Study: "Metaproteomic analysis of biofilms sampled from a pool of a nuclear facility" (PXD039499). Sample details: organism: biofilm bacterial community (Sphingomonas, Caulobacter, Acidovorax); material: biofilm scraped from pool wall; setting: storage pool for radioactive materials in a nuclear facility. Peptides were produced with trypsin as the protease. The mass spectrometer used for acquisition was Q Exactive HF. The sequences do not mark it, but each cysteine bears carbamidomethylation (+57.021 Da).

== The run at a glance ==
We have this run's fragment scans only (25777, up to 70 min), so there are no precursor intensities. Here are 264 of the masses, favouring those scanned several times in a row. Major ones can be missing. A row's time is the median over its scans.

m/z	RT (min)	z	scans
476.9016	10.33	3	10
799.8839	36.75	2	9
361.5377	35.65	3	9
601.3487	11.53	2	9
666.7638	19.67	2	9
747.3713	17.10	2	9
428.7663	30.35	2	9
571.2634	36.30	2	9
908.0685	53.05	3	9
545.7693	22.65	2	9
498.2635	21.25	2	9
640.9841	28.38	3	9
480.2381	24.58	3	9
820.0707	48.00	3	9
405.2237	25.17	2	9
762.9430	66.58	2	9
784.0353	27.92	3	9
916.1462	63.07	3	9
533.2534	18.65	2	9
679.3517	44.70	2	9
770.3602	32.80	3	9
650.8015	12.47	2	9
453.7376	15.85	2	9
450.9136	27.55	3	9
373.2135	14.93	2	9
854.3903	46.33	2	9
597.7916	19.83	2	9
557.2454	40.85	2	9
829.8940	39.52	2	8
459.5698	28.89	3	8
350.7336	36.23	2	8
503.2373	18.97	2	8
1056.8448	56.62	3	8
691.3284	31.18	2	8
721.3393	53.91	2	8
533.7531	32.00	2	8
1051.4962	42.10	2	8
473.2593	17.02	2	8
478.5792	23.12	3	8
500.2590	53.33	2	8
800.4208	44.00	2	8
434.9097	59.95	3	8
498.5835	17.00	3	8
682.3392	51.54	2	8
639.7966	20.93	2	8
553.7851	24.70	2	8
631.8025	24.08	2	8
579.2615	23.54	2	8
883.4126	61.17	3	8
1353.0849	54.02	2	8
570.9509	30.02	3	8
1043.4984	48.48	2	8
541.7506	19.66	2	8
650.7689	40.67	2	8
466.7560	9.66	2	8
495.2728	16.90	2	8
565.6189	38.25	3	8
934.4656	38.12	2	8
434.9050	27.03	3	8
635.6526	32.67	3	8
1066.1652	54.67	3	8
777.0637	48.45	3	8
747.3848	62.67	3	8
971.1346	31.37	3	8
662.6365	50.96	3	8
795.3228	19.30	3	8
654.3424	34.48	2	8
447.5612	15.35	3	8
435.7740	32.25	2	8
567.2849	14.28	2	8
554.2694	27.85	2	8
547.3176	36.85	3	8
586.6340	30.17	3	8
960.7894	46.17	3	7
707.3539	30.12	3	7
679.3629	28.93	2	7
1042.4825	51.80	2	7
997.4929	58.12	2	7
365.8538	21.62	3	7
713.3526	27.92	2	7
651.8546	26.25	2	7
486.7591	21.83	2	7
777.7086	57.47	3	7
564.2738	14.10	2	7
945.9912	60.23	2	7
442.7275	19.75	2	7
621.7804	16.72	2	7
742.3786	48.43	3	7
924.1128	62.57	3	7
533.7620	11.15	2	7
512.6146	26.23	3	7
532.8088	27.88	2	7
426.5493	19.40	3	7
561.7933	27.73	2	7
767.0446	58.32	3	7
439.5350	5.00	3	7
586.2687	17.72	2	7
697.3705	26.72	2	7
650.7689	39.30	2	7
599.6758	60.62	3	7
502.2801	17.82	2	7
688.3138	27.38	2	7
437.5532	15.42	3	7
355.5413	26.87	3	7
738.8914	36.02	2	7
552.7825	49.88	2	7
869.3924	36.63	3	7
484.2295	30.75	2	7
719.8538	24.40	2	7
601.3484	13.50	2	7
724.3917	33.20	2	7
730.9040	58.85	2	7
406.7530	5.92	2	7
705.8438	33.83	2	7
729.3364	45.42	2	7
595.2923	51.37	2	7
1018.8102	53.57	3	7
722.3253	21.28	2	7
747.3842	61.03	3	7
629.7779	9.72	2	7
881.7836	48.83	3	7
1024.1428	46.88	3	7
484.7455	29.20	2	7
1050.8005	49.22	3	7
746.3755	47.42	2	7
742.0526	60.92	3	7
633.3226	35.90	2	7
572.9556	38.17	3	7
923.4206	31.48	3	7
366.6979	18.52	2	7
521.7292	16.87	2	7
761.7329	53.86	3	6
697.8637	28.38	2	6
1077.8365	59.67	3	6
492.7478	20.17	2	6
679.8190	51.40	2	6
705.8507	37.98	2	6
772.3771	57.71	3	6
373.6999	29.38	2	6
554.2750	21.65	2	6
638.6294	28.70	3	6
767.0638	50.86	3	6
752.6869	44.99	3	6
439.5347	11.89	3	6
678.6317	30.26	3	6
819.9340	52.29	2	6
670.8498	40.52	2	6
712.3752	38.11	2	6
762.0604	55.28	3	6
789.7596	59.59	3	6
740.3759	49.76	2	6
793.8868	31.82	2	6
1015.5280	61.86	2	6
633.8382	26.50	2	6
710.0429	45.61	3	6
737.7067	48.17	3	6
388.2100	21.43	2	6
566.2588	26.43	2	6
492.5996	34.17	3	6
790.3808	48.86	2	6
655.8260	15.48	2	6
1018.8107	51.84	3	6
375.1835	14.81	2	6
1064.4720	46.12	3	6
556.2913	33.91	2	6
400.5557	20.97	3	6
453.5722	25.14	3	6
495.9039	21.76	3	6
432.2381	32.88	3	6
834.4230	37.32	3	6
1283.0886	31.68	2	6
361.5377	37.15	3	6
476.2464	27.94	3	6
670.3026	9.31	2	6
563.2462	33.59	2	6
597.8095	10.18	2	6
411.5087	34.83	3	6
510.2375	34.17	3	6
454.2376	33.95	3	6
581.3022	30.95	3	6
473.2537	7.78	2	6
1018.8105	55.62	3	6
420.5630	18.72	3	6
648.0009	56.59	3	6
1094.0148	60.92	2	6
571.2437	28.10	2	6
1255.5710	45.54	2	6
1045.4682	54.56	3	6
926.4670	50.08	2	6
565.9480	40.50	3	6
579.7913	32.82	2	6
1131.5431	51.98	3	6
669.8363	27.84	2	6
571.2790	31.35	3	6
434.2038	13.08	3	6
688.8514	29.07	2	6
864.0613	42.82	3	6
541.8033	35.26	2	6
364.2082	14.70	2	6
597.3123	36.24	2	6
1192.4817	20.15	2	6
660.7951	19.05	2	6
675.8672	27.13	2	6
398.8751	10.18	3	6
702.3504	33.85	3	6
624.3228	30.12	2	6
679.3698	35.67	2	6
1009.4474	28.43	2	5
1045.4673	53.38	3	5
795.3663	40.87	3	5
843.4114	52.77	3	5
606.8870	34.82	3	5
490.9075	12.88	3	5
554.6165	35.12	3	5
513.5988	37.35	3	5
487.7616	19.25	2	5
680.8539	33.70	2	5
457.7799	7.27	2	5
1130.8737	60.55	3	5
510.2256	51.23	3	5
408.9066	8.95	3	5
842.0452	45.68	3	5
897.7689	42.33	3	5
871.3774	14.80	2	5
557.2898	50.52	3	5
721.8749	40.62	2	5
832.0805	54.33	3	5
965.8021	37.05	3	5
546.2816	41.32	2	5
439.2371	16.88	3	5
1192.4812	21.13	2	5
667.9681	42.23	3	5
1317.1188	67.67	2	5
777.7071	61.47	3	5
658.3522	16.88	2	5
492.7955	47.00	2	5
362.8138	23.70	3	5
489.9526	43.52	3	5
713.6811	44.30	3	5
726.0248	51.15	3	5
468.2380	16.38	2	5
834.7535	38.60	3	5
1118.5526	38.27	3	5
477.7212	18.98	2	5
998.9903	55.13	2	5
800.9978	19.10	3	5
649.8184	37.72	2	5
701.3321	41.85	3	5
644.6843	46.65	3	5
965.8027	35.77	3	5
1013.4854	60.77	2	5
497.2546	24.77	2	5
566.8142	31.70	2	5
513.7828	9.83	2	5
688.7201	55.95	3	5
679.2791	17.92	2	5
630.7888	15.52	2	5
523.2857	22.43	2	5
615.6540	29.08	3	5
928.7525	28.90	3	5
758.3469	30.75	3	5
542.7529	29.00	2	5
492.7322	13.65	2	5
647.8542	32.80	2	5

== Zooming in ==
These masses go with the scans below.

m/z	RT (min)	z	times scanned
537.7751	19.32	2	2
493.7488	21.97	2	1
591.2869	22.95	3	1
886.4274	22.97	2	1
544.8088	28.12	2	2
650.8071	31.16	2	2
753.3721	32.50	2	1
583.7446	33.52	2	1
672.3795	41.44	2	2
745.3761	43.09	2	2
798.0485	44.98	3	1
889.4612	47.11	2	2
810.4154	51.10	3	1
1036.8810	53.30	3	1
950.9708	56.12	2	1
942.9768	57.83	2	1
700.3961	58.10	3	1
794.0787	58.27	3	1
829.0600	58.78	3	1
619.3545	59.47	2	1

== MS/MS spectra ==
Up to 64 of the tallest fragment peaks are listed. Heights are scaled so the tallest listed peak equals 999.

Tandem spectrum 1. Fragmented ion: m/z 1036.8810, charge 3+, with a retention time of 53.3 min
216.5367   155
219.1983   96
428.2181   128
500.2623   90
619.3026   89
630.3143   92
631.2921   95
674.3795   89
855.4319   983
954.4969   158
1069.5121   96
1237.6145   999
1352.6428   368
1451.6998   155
Match: FKEIGVAGGVGVNNISIVDPADVPQSPSSPR at M+2 (confidence 85%)
Peak identities: 630.3143 is y6, 855.4319 is y8, 428.2181 is y8²⁺, 954.4969 is y9, 1069.5121 is y10, 1237.6145 is y12, 619.3026 is y12²⁺, 1352.6428 is y13, 1451.6998 is y14, 674.3795 is b6

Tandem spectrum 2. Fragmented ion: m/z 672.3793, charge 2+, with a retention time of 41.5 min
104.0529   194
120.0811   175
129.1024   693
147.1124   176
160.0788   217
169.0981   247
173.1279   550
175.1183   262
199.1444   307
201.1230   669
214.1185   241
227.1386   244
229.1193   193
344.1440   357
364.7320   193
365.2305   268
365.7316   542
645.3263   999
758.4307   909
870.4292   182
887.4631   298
Match: unknown

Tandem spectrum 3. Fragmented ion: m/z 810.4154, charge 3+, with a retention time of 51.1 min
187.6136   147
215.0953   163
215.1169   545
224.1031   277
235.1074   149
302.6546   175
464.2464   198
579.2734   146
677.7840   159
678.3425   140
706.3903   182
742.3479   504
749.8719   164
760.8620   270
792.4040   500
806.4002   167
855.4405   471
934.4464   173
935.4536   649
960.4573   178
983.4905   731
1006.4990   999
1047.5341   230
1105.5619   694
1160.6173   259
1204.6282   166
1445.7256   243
Match: AVHYGDVLQPGSVVANDLYTGPR at M+1 (confidence 90%)
Peak identities: 706.3903 is y6, 935.4536 is y8, 1006.4990 is y9, 1105.5619 is y10, 1204.6282 is y11, 1445.7256 is y14, 742.3479 is b7, 855.4405 is b8, 983.4905 is b9

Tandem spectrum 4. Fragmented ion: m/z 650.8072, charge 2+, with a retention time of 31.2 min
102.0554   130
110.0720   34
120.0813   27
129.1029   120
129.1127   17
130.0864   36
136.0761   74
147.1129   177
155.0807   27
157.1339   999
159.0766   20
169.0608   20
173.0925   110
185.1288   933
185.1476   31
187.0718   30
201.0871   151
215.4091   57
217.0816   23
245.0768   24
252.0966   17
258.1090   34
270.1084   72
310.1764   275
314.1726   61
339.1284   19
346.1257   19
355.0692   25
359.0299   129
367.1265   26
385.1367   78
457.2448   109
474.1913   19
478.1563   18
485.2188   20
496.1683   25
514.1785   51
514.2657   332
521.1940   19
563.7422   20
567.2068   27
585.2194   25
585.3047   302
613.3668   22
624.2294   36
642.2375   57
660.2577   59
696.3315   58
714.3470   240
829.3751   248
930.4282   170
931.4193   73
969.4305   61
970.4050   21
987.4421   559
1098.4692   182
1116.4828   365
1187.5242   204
Match: LAEGTDEAGFYK (confidence 99%)
Peak identities: 147.1129 is y1, 310.1764 is y2, 457.2448 is y3, 514.2657 is y4, 585.3047 is y5, 714.3470 is y6, 829.3751 is y7, 930.4282 is y8, 987.4421 is y9, 1116.4828 is y10, 1187.5242 is y11, 185.1288 is b2, 314.1726 is b3, 129.1029 is y1-H2O, 130.0864 is y1-NH3, 696.3315 is y6-H2O, 969.4305 is y9-H2O, 485.2188 is y9-H2O²⁺, 1098.4692 is y10-H2O, 157.1339 is a2, 159.0766 is internal-GT, 169.0608 is internal-EG-H2O, 173.0925 is internal-AE-CO, 187.0718 is internal-EG, 201.0871 is internal-AE, 217.0816 is internal-TD, 245.0768 is internal-DE, 258.1090 is internal-AEG, 346.1257 is internal-TDE, 102.0554 is immonium E, 120.0813 is immonium F, 136.0761 is immonium Y

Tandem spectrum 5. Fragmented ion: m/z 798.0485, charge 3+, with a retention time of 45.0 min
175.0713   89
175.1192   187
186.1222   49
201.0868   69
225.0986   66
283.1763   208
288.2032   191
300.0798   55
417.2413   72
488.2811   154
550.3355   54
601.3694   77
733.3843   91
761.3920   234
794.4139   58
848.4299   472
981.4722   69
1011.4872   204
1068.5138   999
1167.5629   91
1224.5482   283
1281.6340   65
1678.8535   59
Match: DSDGGPGKPVAEGGVGYSCLAELR at M+1 (confidence 99%)
Peak identities: 175.1192 is y1, 288.2032 is y2, 417.2413 is y3, 488.2811 is y4, 601.3694 is y5, 761.3920 is y6, 848.4299 is y7, 1011.4872 is y8, 1068.5138 is y9, 1167.5629 is y10, 1281.6340 is y12, 981.4722 is b11, 1224.5482 is b14, 300.0798 is b3-H2O, 175.0713 is a2, 186.1222 is internal-GK, 201.0868 is internal-AE, 283.1763 is internal-PGK, 550.3355 is internal-PGKPVA

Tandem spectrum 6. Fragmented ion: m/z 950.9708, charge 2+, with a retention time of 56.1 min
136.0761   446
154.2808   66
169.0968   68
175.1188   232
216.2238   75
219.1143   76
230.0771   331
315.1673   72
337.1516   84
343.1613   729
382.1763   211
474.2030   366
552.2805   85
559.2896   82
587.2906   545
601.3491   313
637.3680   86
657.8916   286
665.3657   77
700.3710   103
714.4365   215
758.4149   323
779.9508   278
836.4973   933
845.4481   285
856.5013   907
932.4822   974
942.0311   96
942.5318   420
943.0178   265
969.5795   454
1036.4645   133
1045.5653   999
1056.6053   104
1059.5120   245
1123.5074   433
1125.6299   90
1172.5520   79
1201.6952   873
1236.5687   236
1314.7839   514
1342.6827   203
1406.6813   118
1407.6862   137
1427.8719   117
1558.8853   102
Match: FAYIGLLSGGTM(+15.99)SPEDVK (confidence 90%)
Peak identities: 1036.4645 is y10, 1123.5074 is y11, 1236.5687 is y12, 1406.6813 is y14, 219.1143 is b2, 382.1763 is b3, 552.2805 is b5, 665.3657 is b6, 1342.6827 is y14-CH4SO, 637.3680 is a6, 136.0761 is immonium Y, 1407.6862 is y14 M+1

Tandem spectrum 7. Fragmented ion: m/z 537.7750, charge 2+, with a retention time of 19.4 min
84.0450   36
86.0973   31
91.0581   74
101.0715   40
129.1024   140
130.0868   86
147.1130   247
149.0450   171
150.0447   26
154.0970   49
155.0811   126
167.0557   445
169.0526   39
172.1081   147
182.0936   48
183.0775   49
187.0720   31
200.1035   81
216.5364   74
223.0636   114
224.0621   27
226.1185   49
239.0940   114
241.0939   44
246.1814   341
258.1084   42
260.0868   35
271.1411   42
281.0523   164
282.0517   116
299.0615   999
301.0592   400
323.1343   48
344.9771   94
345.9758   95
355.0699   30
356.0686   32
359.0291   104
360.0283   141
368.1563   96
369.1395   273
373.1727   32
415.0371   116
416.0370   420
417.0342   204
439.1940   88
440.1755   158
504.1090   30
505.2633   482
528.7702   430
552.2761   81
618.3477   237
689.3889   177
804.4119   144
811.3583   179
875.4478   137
Match: QAADAIGSDVK (confidence 99%)
Peak identities: 147.1130 is y1, 246.1814 is y2, 505.2633 is y5, 618.3477 is y6, 689.3889 is y7, 804.4119 is y8, 875.4478 is y9, 200.1035 is b2, 271.1411 is b3, 129.1024 is y1-H2O, 130.0868 is y1-NH3, 182.0936 is b2-H2O, 183.0775 is b2-NH3, 368.1563 is b4-H2O, 369.1395 is b4-NH3, 439.1940 is b5-H2O, 440.1755 is b5-NH3, 552.2761 is b6-H2O, 811.3583 is b9-H2O, 101.0715 is a1, 172.1081 is a2, 528.7702 is precursor-H2O²⁺, 187.0720 is internal-AD, 258.1084 is internal-AAD, 260.0868 is internal-GSD, 373.1727 is internal-IGSD, 84.0450 is immonium Q-NH3, 86.0973 is immonium L/I

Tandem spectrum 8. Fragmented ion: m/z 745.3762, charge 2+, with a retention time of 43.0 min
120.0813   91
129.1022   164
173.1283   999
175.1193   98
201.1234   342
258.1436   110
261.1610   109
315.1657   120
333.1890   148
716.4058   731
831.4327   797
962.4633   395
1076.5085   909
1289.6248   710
Match: TVGGVNMDGLNVTGR (confidence 99%)
Peak identities: 175.1193 is y1, 333.1890 is y3, 716.4058 is y7, 831.4327 is y8, 962.4633 is y9, 1076.5085 is y10, 1289.6248 is y13, 201.1234 is b2, 258.1436 is b3, 315.1657 is b4, 173.1283 is a2

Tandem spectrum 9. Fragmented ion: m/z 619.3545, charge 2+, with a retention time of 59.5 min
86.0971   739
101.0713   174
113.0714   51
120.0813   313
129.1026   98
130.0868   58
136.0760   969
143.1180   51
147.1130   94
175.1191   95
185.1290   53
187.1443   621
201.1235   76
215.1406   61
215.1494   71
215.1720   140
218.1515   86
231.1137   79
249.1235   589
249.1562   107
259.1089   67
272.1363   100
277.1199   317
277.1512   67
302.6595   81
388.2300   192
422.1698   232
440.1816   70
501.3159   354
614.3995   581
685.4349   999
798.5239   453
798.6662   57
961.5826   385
Match: EFYLALLVNR (confidence 90%)
Peak identities: 175.1191 is y1, 388.2300 is y3, 501.3159 is y4, 614.3995 is y5, 685.4349 is y6, 798.5239 is y7, 961.5826 is y8, 277.1199 is b2, 440.1816 is b3, 272.1363 is y2-NH3, 259.1089 is b2-H2O, 422.1698 is b3-H2O, 249.1235 is a2, 185.1290 is internal-LA, 86.0971 is immonium L/I, 120.0813 is immonium F, 136.0760 is immonium Y

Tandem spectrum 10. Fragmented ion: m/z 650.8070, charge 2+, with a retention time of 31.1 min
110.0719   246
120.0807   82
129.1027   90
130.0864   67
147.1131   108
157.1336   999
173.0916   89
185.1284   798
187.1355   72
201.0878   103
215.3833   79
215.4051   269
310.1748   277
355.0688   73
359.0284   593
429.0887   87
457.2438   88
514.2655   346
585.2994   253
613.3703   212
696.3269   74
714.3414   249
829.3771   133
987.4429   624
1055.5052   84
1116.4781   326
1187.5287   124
Same precursor as scan 4 and at about the same time. The peaks in common include that scan's y3, y4, y5, y6, y7, y9, y10 and y11.
Match: LAEGTDEAGFYK (confidence 99%)
Peak identities: 147.1131 is y1, 310.1748 is y2, 457.2438 is y3, 514.2655 is y4, 585.2994 is y5, 714.3414 is y6, 829.3771 is y7, 987.4429 is y9, 1116.4781 is y10, 1187.5287 is y11, 185.1284 is b2, 129.1027 is y1-H2O, 130.0864 is y1-NH3, 696.3269 is y6-H2O, 157.1336 is a2, 173.0916 is internal-AE-CO, 201.0878 is internal-AE, 120.0807 is immonium F

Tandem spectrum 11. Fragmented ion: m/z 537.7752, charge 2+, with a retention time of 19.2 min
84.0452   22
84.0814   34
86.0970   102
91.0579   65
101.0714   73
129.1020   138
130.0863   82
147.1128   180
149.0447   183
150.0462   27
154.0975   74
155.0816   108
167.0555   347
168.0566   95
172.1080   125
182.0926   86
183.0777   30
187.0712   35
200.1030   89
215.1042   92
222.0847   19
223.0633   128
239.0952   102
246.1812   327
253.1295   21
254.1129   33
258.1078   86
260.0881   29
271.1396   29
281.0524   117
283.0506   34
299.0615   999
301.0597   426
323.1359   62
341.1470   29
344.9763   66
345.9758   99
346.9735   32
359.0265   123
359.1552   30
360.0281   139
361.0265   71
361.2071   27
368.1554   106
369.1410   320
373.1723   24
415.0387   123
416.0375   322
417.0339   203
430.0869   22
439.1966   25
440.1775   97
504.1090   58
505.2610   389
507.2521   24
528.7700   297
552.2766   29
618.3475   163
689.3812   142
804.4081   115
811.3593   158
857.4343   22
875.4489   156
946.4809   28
The same precursor as scan 7 and at about the same time. The peaks in common include that scan's b3, y1, y2, y5, y6, y7, y8 and y9.
Match: QAADAIGSDVK (confidence 99%)
Peak identities: 147.1128 is y1, 246.1812 is y2, 361.2071 is y3, 505.2610 is y5, 618.3475 is y6, 689.3812 is y7, 804.4081 is y8, 875.4489 is y9, 946.4809 is y10, 200.1030 is b2, 271.1396 is b3, 129.1020 is y1-H2O, 130.0863 is y1-NH3, 857.4343 is y9-H2O, 182.0926 is b2-H2O, 183.0777 is b2-NH3, 254.1129 is b3-NH3, 368.1554 is b4-H2O, 369.1410 is b4-NH3, 439.1966 is b5-H2O, 440.1775 is b5-NH3, 552.2766 is b6-H2O, 811.3593 is b9-H2O, 101.0714 is a1, 172.1080 is a2, 528.7700 is precursor-H2O²⁺, 187.0712 is internal-AD, 215.1042 is internal-DV, 258.1078 is internal-AAD, 260.0881 is internal-GSD, 359.1552 is internal-GSDV, 373.1723 is internal-IGSD, 84.0452 is immonium Q-NH3, 84.0814 is immonium K-NH3, 86.0970 is immonium L/I

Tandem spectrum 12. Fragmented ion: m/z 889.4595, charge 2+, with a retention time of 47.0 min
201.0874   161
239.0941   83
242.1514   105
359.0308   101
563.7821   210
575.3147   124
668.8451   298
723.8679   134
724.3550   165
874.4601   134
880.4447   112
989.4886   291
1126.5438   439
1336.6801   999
Match: EALQPIHDLADEAISR (confidence 90%)
Peak identities: 575.3147 is y5, 874.4601 is y8, 989.4886 is y9, 1126.5438 is y10, 563.7821 is y10²⁺, 1336.6801 is y12, 668.8451 is y12²⁺, 201.0874 is b2, 723.8679 is y13-H2O²⁺, 724.3550 is y13-NH3²⁺, 880.4447 is precursor-H2O²⁺, 242.1514 is internal-LQ

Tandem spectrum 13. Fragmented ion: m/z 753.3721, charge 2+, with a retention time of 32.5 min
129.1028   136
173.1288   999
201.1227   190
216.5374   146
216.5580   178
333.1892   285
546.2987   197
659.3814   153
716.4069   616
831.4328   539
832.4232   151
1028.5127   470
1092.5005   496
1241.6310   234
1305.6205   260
Compared with scan 8, the neutral mass is about 15.99 Da heavier. Shared peaks include that scan's b2, y3, y7 and y8. Shifted by that mass: that scan's y10 to 1092.5005, y13 to 1305.6205.
Match: TVGGVNM(+15.99)DGLNVTGR (confidence 99%)
Peak identities: 333.1892 is y3, 546.2987 is y5, 659.3814 is y6, 716.4069 is y7, 831.4328 is y8, 1092.5005 is y10, 1305.6205 is y13, 201.1227 is b2, 1028.5127 is y10-CH4SO, 173.1288 is a2

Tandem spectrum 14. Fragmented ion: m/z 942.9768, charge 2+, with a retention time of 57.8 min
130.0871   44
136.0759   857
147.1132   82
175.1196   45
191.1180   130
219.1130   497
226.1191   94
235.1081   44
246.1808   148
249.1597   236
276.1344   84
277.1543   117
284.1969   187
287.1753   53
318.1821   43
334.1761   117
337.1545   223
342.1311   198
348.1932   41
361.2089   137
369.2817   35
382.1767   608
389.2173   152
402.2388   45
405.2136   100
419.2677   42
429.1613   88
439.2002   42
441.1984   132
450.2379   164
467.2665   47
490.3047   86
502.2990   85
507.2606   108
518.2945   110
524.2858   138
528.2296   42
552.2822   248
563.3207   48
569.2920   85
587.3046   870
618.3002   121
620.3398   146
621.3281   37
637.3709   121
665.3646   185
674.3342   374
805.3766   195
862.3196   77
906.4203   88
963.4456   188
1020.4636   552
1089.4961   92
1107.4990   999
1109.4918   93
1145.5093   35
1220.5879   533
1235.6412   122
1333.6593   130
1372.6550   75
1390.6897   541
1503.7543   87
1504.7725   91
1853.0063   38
Relative to scan 6, the neutral mass is about 15.99 Da lighter. The peaks in common include that scan's b2, b3, b5 and b6. Moved by the same mass: that scan's y10 to 1020.4636, y11 to 1107.4990, y12 to 1220.5879, y14 to 1390.6897.
Match: FAYIGLLSGGTMSPEDVK (confidence 99%)
Peak identities: 147.1132 is y1, 246.1808 is y2, 361.2089 is y3, 587.3046 is y5, 674.3342 is y6, 805.3766 is y7, 906.4203 is y8, 963.4456 is y9, 1020.4636 is y10, 1107.4990 is y11, 1220.5879 is y12, 1333.6593 is y13, 1390.6897 is y14, 219.1130 is b2, 382.1767 is b3, 552.2822 is b5, 665.3646 is b6, 130.0871 is y1-NH3, 569.2920 is y5-H2O, 1089.4961 is y11-H2O, 191.1180 is a2, 524.2858 is a5, 637.3709 is a6, 235.1081 is internal-AY, 249.1597 is internal-YI-CO, 277.1543 is internal-YI, 284.1969 is internal-IGL, 334.1761 is internal-YIG, 342.1311 is internal-PED, 348.1932 is internal-AYI, 405.2136 is internal-AYIG, 429.1613 is internal-SPED, 441.1984 is internal-PEDV, 136.0759 is immonium Y

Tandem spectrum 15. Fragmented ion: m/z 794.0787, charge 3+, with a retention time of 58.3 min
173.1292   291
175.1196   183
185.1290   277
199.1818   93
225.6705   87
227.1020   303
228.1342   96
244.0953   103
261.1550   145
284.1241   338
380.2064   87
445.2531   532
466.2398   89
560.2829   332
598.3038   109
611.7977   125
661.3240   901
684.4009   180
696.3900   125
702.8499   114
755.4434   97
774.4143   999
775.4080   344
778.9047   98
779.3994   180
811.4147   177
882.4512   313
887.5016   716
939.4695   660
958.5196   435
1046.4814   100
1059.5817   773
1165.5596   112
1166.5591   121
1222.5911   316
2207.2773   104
Match: HFLNLADAGPEGVTAILTDAQAR (confidence 99%)
Peak identities: 175.1196 is y1, 445.2531 is y4, 560.2829 is y5, 661.3240 is y6, 774.4143 is y7, 887.5016 is y8, 1059.5817 is y10, 696.3900 is b6, 811.4147 is b7, 882.4512 is b8, 939.4695 is b9, 1165.5596 is b11, 1222.5911 is b12, 611.7977 is b12²⁺, 380.2064 is b3-H2O, 702.8499 is b14-H2O²⁺, 185.1290 is internal-LA, 227.1020 is internal-PE, 228.1342 is internal-LN, 244.0953 is internal-DAG, 284.1241 is internal-GPE, 1166.5591 is b11 M+1

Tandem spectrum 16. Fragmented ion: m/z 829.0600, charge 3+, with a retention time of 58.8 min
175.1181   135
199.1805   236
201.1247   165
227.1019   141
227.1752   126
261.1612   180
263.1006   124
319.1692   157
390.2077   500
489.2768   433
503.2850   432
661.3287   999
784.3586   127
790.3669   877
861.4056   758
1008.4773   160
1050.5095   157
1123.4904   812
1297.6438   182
Match: LIFEIGDSETTGVDFAEGDVAGSR (confidence 90%)
Peak identities: 175.1181 is y1, 319.1692 is y3, 390.2077 is y4, 489.2768 is y5, 661.3287 is y7, 790.3669 is y8, 861.4056 is y9, 1008.4773 is y10, 1123.4904 is y11, 227.1752 is b2, 503.2850 is b4, 199.1805 is a2, 261.1612 is internal-IF, 263.1006 is internal-DF

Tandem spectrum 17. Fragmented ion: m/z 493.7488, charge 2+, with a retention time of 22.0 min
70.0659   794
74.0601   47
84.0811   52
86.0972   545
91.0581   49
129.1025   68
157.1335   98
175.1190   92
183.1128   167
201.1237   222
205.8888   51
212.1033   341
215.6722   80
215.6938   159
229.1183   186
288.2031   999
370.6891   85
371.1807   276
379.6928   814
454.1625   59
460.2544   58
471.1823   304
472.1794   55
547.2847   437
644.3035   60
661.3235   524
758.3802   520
Match: LDPNSGDLR (confidence 99%)
Peak identities: 175.1190 is y1, 288.2031 is y2, 460.2544 is y4, 547.2847 is y5, 661.3235 is y6, 758.3802 is y7, 379.6928 is y7²⁺, 229.1183 is b2, 644.3035 is y6-NH3, 370.6891 is y7-H2O²⁺, 371.1807 is y7-NH3²⁺, 201.1237 is a2, 212.1033 is internal-PN, 471.1823 is internal-PNSGD, 70.0659 is immonium P, 86.0972 is immonium L/I

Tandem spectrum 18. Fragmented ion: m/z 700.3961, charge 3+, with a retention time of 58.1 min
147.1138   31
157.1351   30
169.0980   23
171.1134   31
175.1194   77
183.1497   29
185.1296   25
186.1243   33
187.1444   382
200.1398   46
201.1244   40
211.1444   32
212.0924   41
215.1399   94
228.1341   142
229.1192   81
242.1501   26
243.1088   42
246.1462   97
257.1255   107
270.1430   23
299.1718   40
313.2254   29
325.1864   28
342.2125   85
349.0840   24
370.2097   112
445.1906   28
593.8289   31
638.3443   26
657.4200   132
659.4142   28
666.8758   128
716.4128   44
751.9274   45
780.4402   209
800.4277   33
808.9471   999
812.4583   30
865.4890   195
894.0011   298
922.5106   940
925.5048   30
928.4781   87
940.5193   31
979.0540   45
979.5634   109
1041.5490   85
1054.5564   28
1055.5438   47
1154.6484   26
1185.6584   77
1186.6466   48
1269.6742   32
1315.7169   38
Match: AAIGGIGGAVGGYLLGDLVGGRR (confidence 65%); alternatively AAIGGLGGAVGGYLLGDLVGGRR (confidence 35%)
I/L variants: identical fragment masses.
Peak identities (top candidate): 175.1194 is y1, 657.4200 is y6, 666.8758 is y13²⁺, 716.4128 is y14²⁺, 751.9274 is y15²⁺, 780.4402 is y16²⁺, 808.9471 is y17²⁺, 865.4890 is y18²⁺, 894.0011 is y19²⁺, 922.5106 is y20²⁺, 979.0540 is y21²⁺, 370.2097 is b5, 1315.7169 is y13-NH3, 800.4277 is y17-NH3²⁺, 342.2125 is a5, 157.1351 is internal-AI-CO, 171.1134 is internal-IG, 185.1296 is internal-AI, 201.1244 is internal-DL-CO, 228.1341 is internal-IGG, 229.1192 is internal-DL, 242.1501 is internal-AIG, 299.1718 is internal-AIGG

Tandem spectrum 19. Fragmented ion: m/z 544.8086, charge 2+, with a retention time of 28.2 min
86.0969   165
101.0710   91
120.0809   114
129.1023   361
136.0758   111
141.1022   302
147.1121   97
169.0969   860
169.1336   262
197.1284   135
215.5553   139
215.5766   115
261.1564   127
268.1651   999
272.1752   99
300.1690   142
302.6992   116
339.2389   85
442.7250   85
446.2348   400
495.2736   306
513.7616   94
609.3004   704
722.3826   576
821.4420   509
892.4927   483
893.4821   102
Match: VPAVIYGQNK (confidence 99%)
Peak identities: 147.1121 is y1, 261.1564 is y2, 446.2348 is y4, 609.3004 is y5, 722.3826 is y6, 821.4420 is y7, 892.4927 is y8, 495.2736 is y9²⁺, 197.1284 is b2, 268.1651 is b3, 129.1023 is y1-H2O, 169.1336 is a2, 141.1022 is internal-PA-CO, 169.0969 is internal-PA, 86.0969 is immonium L/I, 101.0710 is immonium Q, 136.0758 is immonium Y

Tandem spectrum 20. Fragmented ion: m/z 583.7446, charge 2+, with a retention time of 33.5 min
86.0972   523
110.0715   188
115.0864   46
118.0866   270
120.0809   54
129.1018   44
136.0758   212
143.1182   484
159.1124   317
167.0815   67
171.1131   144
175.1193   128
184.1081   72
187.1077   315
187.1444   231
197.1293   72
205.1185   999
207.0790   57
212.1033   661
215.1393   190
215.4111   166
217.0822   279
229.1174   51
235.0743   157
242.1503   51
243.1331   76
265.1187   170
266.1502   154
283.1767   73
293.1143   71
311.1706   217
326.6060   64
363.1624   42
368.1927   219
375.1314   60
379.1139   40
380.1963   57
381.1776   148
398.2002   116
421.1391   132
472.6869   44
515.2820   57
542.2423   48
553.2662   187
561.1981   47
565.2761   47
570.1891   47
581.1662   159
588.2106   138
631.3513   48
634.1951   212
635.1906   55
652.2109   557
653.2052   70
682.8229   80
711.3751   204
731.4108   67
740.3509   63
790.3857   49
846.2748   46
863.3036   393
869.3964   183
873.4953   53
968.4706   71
Match: M(+15.99)SGECAPNVSV (confidence 99%)
Peak identities: 118.0866 is y1, 205.1185 is y2, 515.2820 is y5, 235.0743 is b2, 421.1391 is b4, 581.1662 is b5, 652.2109 is b6, 863.3036 is b8, 187.1077 is y2-H2O, 588.2106 is b6-CH4SO, 634.1951 is b6-H2O, 846.2748 is b8-NH3, 207.0790 is a2, 311.1706 is internal-PNV

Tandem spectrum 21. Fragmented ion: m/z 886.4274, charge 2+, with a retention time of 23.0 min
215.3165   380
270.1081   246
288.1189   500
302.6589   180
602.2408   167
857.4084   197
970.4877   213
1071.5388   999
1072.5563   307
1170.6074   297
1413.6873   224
Match: DATADQVTIDSAHATQK (confidence 90%)
Peak identities: 857.4084 is y8, 970.4877 is y9, 1071.5388 is y10, 1170.6074 is y11, 1413.6873 is y13, 288.1189 is b3, 602.2408 is b6, 270.1081 is b3-H2O

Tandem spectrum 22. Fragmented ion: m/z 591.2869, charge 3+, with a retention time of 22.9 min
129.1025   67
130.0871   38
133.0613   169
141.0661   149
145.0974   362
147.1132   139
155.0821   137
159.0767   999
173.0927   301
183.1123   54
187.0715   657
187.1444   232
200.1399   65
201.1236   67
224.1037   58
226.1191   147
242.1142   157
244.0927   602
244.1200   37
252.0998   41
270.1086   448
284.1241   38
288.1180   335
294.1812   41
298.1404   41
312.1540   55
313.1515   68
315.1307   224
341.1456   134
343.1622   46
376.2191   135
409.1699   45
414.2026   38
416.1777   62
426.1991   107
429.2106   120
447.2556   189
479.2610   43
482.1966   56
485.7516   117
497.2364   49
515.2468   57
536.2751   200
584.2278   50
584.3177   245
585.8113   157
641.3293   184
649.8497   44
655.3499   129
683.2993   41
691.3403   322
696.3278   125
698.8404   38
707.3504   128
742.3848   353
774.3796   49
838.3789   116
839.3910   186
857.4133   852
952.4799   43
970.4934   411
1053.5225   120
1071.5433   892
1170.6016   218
The same neutral mass as scan 21, at another charge and at about the same time. The peaks in common include scan 21's b3, y8, y9, y10 and y11.
Match: DATADQVTIDSAHATQK (confidence 99%)
Peak identities: 147.1132 is y1, 376.2191 is y3, 447.2556 is y4, 584.3177 is y5, 655.3499 is y6, 742.3848 is y7, 857.4133 is y8, 429.2106 is y8²⁺, 970.4934 is y9, 485.7516 is y9²⁺, 1071.5433 is y10, 536.2751 is y10²⁺, 1170.6016 is y11, 585.8113 is y11²⁺, 707.3504 is y13²⁺, 187.0715 is b2, 288.1180 is b3, 129.1025 is y1-H2O, 130.0871 is y1-NH3, 839.3910 is y8-H2O, 952.4799 is y9-H2O, 1053.5225 is y10-H2O, 641.3293 is y12-NH3²⁺, 698.8404 is y13-NH3²⁺, 270.1086 is b3-H2O, 341.1456 is b4-H2O, 584.2278 is b6-H2O, 683.2993 is b7-H2O, 159.0767 is a2, 145.0974 is internal-AT-CO, 155.0821 is internal-AT-H2O, 173.0927 is internal-AT, 183.1123 is internal-VT-H2O, 201.1236 is internal-VT, 244.0927 is internal-DQ, 315.1307 is internal-ADQ, 343.1622 is internal-DQV, 416.1777 is internal-TADQ

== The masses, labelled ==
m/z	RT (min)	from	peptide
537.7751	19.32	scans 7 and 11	QAADAIGSDVK
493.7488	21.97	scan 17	LDPNSGDLR
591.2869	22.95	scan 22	DATADQVTIDSAHATQK
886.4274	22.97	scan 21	DATADQVTIDSAHATQK
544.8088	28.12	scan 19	VPAVIYGQNK
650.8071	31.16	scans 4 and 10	LAEGTDEAGFYK
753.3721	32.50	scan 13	TVGGVNM(+15.99)DGLNVTGR
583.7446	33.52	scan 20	M(+15.99)SGECAPNVSV
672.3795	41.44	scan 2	unlabelled
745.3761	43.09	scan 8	TVGGVNMDGLNVTGR
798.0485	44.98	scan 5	DSDGGPGKPVAEGGVGYSCLAELR at M+1
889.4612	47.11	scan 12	EALQPIHDLADEAISR
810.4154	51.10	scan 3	AVHYGDVLQPGSVVANDLYTGPR at M+1
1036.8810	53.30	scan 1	FKEIGVAGGVGVNNISIVDPADVPQSPSSPR at M+2
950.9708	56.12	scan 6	FAYIGLLSGGTM(+15.99)SPEDVK
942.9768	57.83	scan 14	FAYIGLLSGGTMSPEDVK
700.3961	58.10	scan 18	AAIGGIGGAVGGYLLGDLVGGRR (I or L uncertain)
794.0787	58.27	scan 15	HFLNLADAGPEGVTAILTDAQAR
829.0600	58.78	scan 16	LIFEIGDSETTGVDFAEGDVAGSR
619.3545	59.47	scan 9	EFYLALLVNR